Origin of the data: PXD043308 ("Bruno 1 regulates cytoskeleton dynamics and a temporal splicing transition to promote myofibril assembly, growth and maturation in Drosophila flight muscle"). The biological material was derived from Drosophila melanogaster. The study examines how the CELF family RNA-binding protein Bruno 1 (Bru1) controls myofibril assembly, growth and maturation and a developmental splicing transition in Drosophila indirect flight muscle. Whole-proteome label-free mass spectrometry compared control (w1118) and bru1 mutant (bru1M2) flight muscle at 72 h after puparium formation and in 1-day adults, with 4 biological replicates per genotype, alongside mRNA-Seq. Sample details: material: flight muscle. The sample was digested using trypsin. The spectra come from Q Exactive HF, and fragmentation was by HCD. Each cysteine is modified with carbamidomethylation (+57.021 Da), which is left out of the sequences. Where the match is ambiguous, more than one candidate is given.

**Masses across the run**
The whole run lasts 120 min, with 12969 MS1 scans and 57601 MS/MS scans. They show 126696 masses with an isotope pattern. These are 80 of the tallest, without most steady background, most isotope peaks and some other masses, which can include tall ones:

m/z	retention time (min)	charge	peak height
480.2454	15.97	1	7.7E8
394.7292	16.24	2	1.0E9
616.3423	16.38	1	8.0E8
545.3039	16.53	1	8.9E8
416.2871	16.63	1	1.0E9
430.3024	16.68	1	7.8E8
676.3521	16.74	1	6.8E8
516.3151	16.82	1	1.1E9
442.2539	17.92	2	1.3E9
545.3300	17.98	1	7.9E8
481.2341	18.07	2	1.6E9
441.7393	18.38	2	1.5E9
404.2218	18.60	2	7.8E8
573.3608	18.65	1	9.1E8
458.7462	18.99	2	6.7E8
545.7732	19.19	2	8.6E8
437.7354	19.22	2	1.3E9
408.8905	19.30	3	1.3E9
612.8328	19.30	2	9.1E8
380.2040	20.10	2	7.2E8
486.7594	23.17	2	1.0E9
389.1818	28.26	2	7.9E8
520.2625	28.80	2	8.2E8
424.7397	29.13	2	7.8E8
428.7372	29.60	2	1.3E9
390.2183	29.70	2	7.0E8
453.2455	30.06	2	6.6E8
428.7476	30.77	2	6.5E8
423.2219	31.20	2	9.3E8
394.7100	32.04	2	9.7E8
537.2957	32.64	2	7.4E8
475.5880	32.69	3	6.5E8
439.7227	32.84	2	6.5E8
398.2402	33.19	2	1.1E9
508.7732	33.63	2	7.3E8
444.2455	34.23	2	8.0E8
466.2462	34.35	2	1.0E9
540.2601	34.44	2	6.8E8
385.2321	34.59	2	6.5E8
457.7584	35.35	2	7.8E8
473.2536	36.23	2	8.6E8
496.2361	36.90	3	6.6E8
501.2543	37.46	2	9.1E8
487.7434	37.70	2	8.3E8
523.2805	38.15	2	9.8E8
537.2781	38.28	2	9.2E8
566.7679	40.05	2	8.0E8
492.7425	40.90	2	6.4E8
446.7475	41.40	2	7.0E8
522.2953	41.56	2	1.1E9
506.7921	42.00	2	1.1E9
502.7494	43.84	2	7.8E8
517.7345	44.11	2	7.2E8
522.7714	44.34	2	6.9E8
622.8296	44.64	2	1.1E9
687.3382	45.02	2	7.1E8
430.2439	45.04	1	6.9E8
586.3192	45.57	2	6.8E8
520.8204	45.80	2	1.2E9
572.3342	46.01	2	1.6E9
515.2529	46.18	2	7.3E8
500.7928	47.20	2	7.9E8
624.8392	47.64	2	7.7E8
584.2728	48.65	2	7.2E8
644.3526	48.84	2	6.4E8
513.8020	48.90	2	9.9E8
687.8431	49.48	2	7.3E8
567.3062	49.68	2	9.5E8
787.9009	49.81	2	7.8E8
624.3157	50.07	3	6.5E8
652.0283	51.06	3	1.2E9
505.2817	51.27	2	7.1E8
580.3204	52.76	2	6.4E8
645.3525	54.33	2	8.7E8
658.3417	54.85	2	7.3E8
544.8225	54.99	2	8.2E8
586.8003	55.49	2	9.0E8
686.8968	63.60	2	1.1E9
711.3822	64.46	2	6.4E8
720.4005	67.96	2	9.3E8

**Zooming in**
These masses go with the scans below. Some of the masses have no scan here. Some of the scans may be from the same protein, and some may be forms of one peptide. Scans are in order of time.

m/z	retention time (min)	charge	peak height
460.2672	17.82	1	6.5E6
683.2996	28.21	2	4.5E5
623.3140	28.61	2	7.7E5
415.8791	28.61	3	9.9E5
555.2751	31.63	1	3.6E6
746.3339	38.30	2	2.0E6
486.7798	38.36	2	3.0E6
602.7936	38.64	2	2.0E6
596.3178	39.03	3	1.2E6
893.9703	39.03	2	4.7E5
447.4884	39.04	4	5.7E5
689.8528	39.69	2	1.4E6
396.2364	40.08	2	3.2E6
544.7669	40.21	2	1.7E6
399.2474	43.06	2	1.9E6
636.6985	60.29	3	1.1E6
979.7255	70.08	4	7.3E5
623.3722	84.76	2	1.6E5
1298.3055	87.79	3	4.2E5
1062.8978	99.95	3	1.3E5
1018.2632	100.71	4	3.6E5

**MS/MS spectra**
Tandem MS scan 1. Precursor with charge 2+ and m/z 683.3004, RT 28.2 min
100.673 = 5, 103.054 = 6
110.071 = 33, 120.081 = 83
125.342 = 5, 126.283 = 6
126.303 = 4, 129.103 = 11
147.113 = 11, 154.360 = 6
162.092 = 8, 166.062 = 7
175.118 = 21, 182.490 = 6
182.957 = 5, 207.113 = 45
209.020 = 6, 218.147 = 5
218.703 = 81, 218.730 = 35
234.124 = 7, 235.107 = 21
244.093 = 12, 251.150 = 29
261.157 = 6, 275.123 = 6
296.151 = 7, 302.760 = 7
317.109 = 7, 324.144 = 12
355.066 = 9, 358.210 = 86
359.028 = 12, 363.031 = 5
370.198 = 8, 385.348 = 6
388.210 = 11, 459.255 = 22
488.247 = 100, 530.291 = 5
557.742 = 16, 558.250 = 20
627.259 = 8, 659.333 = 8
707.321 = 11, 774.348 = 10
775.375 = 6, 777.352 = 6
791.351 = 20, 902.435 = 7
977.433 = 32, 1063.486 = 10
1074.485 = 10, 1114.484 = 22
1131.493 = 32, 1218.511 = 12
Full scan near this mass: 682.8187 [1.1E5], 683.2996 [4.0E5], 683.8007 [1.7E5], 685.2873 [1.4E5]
Likeliest peptide: FSGGDQDEATPNK
Confidence in the match: near certain, 99%
Labelled peaks:
120.081  imm. F
129.103  y1-H2O
147.113  y1
207.113  a2
235.107  b2
261.157  y2
317.109  internal-SGGD
358.210  y3
459.255  y4
530.291  y5
557.742  y11-NH3^2+
659.333  y6
774.348  y7
902.435  y8
1074.485  y10
1114.484  y11-NH3
1131.493  y11
1218.511  y12
Apparently also in the isolation window: LHHWSTDPSER, 2+, precursor 682.82. Ions: y1 175.118, b2 251.150, b3 388.210, y4 488.247, y7 791.351, y8 977.433

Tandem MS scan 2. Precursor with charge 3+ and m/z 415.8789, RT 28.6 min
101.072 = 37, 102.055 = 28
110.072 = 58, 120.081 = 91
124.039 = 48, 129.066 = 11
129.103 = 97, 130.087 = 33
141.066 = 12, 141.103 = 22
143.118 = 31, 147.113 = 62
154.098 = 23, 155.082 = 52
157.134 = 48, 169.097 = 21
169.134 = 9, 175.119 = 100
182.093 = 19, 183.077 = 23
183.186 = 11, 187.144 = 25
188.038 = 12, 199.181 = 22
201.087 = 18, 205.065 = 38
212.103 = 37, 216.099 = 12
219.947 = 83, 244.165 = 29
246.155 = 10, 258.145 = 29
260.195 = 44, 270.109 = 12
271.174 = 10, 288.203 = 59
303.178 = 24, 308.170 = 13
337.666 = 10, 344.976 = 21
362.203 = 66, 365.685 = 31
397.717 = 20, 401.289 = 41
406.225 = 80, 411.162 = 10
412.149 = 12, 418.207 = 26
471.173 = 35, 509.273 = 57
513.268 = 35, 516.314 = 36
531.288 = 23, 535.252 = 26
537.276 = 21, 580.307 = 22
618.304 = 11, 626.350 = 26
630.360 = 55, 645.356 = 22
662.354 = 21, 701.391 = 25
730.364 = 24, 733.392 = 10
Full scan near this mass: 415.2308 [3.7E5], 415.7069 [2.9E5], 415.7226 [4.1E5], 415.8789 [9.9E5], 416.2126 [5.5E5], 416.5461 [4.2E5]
Likeliest peptide: GIHTQEAFSQK
Confidence in the match: near certain, 99%
Labelled peaks:
101.072  imm. Q
102.055  imm. E
110.072  imm. H
120.081  imm. F
129.103  y1-H2O
130.087  y1-NH3
143.118  a2
147.113  y1
258.145  y2-NH3
308.170  b3
362.203  y3
509.273  y4
537.276  b5
580.307  y5

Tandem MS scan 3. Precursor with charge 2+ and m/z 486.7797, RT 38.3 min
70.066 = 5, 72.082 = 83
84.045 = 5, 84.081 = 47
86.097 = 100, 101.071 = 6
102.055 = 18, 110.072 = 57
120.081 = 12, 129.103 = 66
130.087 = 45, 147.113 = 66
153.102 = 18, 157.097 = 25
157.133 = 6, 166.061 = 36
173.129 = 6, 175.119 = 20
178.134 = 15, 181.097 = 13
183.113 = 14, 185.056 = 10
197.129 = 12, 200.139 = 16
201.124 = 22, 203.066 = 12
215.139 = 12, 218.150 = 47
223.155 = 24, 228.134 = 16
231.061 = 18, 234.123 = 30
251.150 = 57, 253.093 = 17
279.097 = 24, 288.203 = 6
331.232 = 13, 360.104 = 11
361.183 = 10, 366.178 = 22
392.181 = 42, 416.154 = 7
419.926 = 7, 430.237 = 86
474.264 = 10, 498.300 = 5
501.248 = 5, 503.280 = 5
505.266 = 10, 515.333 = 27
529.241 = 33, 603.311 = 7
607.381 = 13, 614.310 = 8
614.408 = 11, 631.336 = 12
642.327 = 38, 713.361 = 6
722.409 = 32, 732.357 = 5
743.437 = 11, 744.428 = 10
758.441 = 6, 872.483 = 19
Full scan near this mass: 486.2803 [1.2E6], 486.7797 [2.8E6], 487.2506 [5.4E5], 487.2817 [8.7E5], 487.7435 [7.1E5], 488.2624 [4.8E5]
Likeliest peptide: LHDYLIAK
Confidence in the match: near certain, 99%
Labelled peaks:
84.081  imm. K-NH3
86.097  imm. L/I
110.072  imm. H
129.103  y1-H2O
130.087  y1-NH3
147.113  y1
200.139  y2-H2O
201.124  y2-NH3
218.150  y2
223.155  a2
251.150  b2
253.093  internal-HD
279.097  internal-DY
331.232  y3
366.178  b3
392.181  internal-DYL
416.154  internal-HDY
430.237  y7^2+
501.248  a4
505.266  internal-DYLI
529.241  b4
607.381  y5
642.327  b5
722.409  y6
Apparently also in the isolation window: ELEELGER, 2+, precursor 487.74. Ions: y1 175.119, y3 361.183, y4 474.264, y5 603.311, y6 732.357

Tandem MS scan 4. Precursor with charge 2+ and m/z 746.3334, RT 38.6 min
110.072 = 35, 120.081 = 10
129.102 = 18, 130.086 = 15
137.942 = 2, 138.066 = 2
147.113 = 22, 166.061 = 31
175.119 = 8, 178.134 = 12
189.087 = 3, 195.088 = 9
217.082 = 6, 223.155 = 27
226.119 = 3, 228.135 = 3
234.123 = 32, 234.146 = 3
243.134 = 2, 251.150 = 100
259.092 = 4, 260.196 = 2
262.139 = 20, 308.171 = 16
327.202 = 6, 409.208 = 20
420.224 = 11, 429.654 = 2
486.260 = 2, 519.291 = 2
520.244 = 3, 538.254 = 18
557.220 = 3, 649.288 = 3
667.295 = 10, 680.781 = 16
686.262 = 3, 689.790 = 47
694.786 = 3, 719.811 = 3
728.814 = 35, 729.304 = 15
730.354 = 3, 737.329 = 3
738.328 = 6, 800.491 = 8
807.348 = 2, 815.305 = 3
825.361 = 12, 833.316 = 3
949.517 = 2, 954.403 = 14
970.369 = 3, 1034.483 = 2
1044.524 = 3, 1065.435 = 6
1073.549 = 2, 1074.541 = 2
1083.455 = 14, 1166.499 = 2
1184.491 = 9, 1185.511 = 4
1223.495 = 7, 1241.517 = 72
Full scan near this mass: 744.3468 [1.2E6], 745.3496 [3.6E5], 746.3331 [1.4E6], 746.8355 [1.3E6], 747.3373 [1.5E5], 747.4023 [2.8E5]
Likeliest peptide: none found

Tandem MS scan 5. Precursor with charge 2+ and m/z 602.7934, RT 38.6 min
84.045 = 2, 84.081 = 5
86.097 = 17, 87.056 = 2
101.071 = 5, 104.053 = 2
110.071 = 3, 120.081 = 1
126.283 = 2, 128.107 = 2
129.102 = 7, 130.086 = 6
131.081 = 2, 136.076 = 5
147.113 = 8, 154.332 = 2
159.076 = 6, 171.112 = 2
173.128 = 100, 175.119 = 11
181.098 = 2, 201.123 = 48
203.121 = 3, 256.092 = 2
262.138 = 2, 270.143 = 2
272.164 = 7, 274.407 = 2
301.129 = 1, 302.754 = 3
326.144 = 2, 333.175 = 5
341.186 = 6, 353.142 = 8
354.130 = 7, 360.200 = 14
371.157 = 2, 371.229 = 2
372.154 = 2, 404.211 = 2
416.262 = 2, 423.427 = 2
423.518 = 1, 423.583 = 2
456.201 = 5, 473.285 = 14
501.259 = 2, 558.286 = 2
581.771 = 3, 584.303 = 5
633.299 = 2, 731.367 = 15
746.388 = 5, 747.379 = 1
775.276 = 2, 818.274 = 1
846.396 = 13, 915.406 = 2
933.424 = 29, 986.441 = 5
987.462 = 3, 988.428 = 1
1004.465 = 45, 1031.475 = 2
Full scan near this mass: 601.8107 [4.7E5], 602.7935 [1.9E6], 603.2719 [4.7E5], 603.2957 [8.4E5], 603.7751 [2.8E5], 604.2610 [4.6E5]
Likeliest peptide: SLASDEELGQR
Confidence in the match: near certain, 99%
Labelled peaks:
84.045  imm. E-H2O
86.097  imm. L/I
101.071  imm. Q
131.081  internal-AS-CO
159.076  internal-AS
171.112  internal-LG
173.128  a2
175.119  y1
201.123  b2
272.164  b3
341.186  b4-H2O
360.200  y3
473.285  y4
731.367  y6
846.396  y7
915.406  y8-H2O
933.424  y8
1004.465  y9

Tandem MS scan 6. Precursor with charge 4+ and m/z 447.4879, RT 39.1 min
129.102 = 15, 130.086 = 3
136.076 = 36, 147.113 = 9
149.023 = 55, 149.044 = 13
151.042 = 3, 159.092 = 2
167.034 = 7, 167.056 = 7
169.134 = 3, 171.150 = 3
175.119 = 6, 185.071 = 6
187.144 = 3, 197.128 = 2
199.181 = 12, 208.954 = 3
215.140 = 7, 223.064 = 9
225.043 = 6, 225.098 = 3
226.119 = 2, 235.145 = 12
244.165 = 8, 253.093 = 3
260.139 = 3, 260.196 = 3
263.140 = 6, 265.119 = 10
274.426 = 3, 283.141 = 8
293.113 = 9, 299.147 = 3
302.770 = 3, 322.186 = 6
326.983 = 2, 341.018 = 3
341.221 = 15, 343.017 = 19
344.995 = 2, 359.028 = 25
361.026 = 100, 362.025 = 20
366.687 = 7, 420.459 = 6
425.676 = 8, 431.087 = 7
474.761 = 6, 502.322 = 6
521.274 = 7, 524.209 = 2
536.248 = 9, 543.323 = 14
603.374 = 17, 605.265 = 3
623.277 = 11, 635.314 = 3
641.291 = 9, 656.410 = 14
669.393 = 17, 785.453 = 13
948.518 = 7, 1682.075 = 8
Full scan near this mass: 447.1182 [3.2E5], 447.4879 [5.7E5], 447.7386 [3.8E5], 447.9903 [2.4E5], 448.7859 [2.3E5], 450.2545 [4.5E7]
Likeliest peptide: VSHDTTVVYELGNKPK
Confidence in the match: very likely, 90%
Labelled peaks:
129.102  y1-H2O
130.086  y1-NH3
136.076  imm. Y
147.113  y1
235.145  y4-NH3^2+
244.165  y2
474.761  y8^2+
543.323  y5
623.277  b6-H2O
641.291  b6
656.410  y6
785.453  y7
948.518  y8

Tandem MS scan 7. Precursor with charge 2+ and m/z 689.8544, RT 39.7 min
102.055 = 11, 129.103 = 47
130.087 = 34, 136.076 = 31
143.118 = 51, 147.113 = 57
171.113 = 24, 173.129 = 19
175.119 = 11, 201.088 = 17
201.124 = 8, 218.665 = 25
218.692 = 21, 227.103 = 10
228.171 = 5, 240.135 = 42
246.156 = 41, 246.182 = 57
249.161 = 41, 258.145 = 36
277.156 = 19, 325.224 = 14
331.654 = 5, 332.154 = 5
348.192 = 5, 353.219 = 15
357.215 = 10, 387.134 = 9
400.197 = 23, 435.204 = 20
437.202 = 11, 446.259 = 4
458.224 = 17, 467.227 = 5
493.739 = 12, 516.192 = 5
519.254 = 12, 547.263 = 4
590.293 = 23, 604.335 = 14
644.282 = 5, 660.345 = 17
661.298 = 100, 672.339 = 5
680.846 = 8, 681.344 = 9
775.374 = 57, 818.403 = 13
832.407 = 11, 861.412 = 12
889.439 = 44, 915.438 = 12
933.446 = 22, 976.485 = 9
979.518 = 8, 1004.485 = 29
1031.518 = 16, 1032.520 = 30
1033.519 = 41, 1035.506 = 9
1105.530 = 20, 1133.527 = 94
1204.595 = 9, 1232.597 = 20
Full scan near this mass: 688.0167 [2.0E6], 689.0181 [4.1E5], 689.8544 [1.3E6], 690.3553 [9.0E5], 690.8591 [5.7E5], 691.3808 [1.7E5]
Likeliest peptide: RQDFIDGTAEVK
Confidence in the match: near certain, 99%
Labelled peaks:
102.055  imm. E
129.103  y1-H2O
130.087  y1-NH3
147.113  y1
228.171  y2-H2O
246.182  y2
357.215  y3-H2O
400.197  b3
446.259  y4
458.224  b8-H2O^2+
467.227  b8^2+
493.739  b9-H2O^2+
547.263  b4
604.335  y6
660.345  b5
680.846  parent-H2O^2+
681.344  parent-NH3^2+
775.374  b6
832.407  b7
915.438  b8-H2O
933.446  b8
976.485  a9
979.518  y9
1004.485  b9
1105.530  a10
1133.527  b10
1204.595  y11-H2O
1232.597  b11

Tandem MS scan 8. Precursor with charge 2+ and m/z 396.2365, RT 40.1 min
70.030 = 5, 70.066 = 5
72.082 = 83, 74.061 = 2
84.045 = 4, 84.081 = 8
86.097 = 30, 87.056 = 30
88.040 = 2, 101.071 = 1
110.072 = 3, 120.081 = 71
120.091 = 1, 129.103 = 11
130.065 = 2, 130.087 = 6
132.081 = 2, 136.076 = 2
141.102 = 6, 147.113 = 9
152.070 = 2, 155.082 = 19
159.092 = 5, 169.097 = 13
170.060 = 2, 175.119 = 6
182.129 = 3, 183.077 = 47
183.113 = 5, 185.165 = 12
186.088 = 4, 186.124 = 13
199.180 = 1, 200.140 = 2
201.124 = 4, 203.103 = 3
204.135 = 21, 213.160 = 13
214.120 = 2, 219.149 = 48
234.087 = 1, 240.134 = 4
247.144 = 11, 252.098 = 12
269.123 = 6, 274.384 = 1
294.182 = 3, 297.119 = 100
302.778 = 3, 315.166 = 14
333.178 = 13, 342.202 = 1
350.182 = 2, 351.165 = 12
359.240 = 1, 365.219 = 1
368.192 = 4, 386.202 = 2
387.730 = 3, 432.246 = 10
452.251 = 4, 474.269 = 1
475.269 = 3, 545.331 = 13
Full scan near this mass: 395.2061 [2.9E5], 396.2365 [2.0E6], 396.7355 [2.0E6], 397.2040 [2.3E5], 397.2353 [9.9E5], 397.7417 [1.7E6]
Likeliest peptide: FVIVEGK
Confidence in the match: near certain, 99%
Labelled peaks:
72.082  imm. V
84.045  imm. E-H2O
84.081  imm. K-NH3
86.097  imm. L/I
120.081  imm. F
129.103  y1-H2O
130.087  y1-NH3
147.113  y1
185.165  internal-VI-CO
186.124  y2-H2O
204.135  y2
213.160  internal-VI
219.149  a2
247.144  b2
315.166  y3-H2O
333.178  y3
342.202  internal-IVE
432.246  y4
545.331  y5

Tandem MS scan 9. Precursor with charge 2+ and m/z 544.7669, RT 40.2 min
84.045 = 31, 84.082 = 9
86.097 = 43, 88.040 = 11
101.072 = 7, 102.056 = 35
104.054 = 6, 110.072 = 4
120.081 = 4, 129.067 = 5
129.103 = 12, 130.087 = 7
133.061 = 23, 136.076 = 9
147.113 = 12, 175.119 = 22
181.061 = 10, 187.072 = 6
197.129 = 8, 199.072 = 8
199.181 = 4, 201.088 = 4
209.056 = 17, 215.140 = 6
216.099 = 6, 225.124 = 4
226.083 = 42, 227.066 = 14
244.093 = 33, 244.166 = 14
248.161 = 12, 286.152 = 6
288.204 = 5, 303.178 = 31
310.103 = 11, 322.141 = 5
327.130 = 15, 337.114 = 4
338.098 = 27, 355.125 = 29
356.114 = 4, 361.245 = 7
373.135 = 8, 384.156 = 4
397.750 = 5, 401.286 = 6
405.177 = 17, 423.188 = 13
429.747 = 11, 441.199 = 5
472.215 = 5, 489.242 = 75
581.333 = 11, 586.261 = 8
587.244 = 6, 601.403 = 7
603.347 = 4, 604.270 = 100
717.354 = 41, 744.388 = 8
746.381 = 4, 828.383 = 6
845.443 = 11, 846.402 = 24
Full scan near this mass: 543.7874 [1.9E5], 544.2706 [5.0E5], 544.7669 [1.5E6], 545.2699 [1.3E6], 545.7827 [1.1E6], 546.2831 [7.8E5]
Likeliest peptide: DQTYGYITK
Confidence in the match: near certain, 99%
Labelled peaks:
84.045  imm. Q-NH3
84.082  imm. K-NH3
86.097  imm. L/I
88.040  a1
101.072  imm. Q
129.103  y1-H2O
130.087  y1-NH3
136.076  imm. Y
147.113  y1
216.099  a2
226.083  b2-H2O
227.066  b2-NH3
244.093  b2
248.161  y2
322.141  internal-TYG
327.130  b3-H2O
361.245  y3
384.156  internal-YGY
581.333  y5
744.388  y6
845.443  y7

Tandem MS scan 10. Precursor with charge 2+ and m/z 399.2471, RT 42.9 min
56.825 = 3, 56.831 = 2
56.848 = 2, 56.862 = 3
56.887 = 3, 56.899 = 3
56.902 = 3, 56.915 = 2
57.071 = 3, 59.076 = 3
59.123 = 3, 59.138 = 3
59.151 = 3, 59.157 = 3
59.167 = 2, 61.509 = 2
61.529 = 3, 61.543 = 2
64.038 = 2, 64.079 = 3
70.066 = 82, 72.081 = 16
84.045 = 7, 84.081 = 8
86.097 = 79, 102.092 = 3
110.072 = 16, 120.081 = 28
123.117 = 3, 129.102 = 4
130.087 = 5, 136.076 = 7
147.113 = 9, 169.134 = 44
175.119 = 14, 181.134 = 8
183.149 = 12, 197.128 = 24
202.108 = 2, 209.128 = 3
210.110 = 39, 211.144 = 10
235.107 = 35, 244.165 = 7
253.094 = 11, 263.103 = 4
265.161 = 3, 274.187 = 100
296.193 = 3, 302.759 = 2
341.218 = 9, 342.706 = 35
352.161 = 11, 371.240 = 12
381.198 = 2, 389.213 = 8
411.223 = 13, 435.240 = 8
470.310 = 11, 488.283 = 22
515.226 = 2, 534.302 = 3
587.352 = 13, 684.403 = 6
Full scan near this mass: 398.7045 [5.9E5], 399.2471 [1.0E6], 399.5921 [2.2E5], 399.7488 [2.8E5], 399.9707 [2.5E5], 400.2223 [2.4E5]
Likeliest peptide: LPVVDVR
Confidence in the match: near certain, 99%
Labelled peaks:
70.066  imm. P
72.081  imm. V
86.097  imm. L/I
169.134  internal-PV-CO
175.119  y1
183.149  a2
197.128  internal-PV
211.144  b2
274.187  y2
342.706  y6^2+
389.213  y3
411.223  internal-PVVD
488.283  y4
587.352  y5
684.403  y6

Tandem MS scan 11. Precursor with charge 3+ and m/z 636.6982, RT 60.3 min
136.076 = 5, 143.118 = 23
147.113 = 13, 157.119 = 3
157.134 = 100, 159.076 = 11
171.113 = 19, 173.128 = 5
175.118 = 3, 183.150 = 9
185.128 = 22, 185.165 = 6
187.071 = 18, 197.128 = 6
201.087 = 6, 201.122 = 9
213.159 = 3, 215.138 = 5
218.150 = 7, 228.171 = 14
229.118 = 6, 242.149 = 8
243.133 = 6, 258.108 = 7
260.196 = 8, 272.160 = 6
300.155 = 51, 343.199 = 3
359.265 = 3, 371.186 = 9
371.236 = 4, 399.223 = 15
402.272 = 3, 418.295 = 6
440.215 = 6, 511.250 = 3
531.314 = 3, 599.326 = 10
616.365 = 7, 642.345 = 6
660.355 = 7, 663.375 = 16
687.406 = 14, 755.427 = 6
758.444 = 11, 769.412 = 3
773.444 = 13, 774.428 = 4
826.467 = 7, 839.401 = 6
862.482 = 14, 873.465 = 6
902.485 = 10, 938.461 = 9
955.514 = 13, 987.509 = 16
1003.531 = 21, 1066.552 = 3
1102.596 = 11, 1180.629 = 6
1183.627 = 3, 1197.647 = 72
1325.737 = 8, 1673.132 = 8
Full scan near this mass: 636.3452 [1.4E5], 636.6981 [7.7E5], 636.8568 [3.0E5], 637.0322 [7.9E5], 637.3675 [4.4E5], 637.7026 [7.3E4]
Likeliest peptide: AIGEIVKPINDAAQEVIK
Confidence in the match: near certain, 99%
Labelled peaks:
143.118  internal-IG-CO
147.113  y1
157.134  a2
159.076  internal-GE-CO
171.113  internal-IG
185.128  b2
185.165  internal-IV-CO
187.071  internal-GE
201.122  internal-EV-CO
213.159  internal-IV
215.138  internal-EI-CO
228.171  internal-VK
229.118  internal-EV
242.149  b3
243.133  internal-EI
258.108  internal-QE
260.196  y2
300.155  internal-IGE
359.265  y3
399.223  internal-GEIV
440.215  internal-PIND
511.250  internal-PINDA
599.326  y11^2+
616.365  y5
663.375  y12^2+
687.406  y6
758.444  y7
862.482  y16^2+
873.465  y8
987.509  y9
1180.629  y11-NH3
1197.647  y11
1325.737  y12

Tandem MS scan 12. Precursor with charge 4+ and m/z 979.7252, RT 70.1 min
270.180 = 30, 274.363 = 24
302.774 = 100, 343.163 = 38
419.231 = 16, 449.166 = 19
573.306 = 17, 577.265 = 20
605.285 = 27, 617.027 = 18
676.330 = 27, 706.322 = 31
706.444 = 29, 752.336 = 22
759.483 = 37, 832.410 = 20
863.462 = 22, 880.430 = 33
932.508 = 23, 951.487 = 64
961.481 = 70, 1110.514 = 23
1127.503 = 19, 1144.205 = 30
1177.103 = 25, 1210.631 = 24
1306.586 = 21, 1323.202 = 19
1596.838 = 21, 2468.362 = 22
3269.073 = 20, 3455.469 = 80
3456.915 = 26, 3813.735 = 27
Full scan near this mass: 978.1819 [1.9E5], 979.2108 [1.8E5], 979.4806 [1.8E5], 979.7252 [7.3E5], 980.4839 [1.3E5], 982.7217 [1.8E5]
Likeliest peptide: no reliable match

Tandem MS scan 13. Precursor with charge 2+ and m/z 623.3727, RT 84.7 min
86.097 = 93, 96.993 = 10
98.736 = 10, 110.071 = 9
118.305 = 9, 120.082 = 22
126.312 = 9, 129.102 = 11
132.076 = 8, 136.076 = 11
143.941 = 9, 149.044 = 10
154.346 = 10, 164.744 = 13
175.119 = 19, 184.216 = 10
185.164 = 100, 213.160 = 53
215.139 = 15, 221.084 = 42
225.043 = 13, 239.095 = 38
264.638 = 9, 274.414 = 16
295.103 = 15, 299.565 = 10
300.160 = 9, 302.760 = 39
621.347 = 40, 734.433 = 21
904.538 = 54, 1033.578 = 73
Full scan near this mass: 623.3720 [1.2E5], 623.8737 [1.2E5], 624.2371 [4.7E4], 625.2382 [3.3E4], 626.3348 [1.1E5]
Likeliest peptide: VLEGLLWLFR
Confidence in the match: very likely, 90%
Labelled peaks:
86.097  imm. L/I
120.082  imm. F
175.119  y1
185.164  a2
213.160  b2
621.347  y4
734.433  y5
904.538  y7
1033.578  y8

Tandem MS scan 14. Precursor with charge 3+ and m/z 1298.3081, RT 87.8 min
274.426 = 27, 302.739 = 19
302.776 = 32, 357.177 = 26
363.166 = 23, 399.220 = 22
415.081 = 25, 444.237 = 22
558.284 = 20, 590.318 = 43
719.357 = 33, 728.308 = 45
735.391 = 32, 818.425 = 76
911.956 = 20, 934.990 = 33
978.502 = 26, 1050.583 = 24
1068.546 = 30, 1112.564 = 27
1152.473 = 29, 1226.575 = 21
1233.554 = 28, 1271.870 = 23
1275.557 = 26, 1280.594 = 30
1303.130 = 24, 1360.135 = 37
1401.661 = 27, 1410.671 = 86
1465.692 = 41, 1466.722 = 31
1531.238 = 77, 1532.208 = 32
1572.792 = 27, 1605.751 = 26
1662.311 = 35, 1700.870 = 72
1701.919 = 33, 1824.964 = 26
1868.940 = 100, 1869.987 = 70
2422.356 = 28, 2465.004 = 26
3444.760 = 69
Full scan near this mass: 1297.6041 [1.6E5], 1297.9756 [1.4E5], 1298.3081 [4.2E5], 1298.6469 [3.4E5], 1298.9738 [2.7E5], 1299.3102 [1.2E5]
Likeliest peptide: VALDATNFLQTNYFIN[Deamidated]EDHLNGFWHIVESEINK
Confidence in the match: likely, 65%
Other possibilities: VALDATNFLQTN[Deamidated]YFINEDHLNGFWHIVESEINK, long shot, 10%; something unlisted, long shot, 25%
Labelled peaks, assuming the first:
357.177  internal-EIN
363.166  internal-TNF
399.220  b4
590.318  y5
719.357  y6
818.425  y7
911.956  y15^2+
1303.130  y21^2+
1360.135  y22^2+
1401.661  y23-H2O^2+
1410.671  y23^2+
1465.692  y24-H2O^2+
1531.238  y25^2+
1572.792  y13

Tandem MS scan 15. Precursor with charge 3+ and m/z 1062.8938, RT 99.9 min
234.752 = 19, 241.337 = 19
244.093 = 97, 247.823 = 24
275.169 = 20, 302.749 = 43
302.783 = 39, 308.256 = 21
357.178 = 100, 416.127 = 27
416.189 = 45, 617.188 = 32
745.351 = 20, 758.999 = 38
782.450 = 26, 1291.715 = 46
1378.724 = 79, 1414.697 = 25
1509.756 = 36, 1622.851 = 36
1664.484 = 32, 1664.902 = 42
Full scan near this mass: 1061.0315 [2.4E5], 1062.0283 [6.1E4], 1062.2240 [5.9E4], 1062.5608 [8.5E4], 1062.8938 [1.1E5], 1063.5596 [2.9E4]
Likeliest peptide: NELFLDVLEYVNLLMSPQGQVLSAHVAGK picked at isotope +2
Confidence in the match: toss-up, 45%
Other possibilities: NELFLDVLEYVN[Deamidated]LLMSPQGQVLSAHVAGK picked at isotope +1, toss-up, 45%
Labelled peaks, assuming the first:
244.093  b2
275.169  y3
357.178  b3
782.450  y8
1291.715  y13
1378.724  y14
1509.756  y15
1622.851  y16

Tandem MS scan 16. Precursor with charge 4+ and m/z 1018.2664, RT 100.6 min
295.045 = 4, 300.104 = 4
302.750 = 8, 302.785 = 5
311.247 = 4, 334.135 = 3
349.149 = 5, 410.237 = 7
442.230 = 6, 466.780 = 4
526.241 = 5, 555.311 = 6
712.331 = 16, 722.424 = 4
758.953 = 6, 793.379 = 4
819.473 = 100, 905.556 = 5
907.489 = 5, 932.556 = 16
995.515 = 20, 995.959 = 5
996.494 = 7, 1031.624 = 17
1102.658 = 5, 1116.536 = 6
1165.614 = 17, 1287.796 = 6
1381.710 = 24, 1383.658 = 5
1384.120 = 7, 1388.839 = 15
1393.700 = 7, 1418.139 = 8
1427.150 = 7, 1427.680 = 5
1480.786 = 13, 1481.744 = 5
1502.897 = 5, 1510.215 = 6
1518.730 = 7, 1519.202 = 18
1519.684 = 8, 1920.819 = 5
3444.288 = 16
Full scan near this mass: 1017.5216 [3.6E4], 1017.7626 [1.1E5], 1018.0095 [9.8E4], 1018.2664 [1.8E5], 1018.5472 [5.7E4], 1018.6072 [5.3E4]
Likeliest peptide: STYPGSSDHVIDFQSWIGSLTHSFDSLAVLPSILSFR picked at isotope +3
Confidence in the match: toss-up, 55%
Other possibilities: something unlisted, toss-up, 45%
Labelled peaks:
334.135  b3-H2O
410.237  y7^2+
466.780  y8^2+
722.424  y6
819.473  y7
932.556  y8
1031.624  y9
1102.658  y10
1418.139  b26-NH3^2+
1510.215  b28-NH3^2+
1518.730  b28^2+

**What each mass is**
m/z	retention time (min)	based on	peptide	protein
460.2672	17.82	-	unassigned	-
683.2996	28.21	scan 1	FSGGDQDEATPNK	Nopp140
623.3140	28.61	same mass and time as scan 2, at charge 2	GIHTQEAFSQK	apolpp
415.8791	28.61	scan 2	GIHTQEAFSQK	apolpp
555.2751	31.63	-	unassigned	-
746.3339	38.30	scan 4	unassigned	-
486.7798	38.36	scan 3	LHDYLIAK	apolpp
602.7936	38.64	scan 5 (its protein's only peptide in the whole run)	SLASDEELGQR	IP11925p (Q9VBT8) (rests on one peptide)
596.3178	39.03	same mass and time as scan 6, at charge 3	VSHDTTVVYELGNKPK	apolpp
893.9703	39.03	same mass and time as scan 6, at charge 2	VSHDTTVVYELGNKPK	apolpp
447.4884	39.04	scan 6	VSHDTTVVYELGNKPK	apolpp
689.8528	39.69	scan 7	RQDFIDGTAEVK	apolpp
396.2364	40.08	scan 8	FVIVEGK	l(2)efl
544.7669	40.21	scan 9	DQTYGYITK	mRpL23
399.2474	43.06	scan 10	LPVVDVR	mRpL23
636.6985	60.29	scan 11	AIGEIVKPINDAAQEVIK	apolpp
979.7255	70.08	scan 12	unassigned	-
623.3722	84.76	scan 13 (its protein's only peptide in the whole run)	VLEGLLWLFR	Uncharacterized protein, isoform B (Q9VVK1) (rests on one peptide)
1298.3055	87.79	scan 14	VALDATNFLQTNYFIN[Deamidated]EDHLNGFWHIVESEINK (uncertain)	apolpp, if the peptide is right
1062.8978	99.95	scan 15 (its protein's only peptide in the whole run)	NELFLDVLEYVNLLMSPQGQVLSAHVAGK picked at isotope +2 (uncertain)	AP-2mu (rests on one peptide)
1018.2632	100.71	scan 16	STYPGSSDHVIDFQSWIGSLTHSFDSLAVLPSILSFR picked at isotope +3 (uncertain)	apolpp, if the peptide is right

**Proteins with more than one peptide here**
- Scans 2, 3, 6, 7 and 11: 5 peptides of Apolipophorins (apolpp, Q9V496). These scans cover residues 999-1009, 1021-1036, 2369-2380, 2592-2609 and 2679-2686 of its 3351 residues. Scans 14 and 16 may belong here too.
- Scans 9 and 10: 2 peptides of Large ribosomal subunit protein uL23m (mRpL23, Q9W021). These scans cover residues 62-68 and 79-87 of its 150 residues.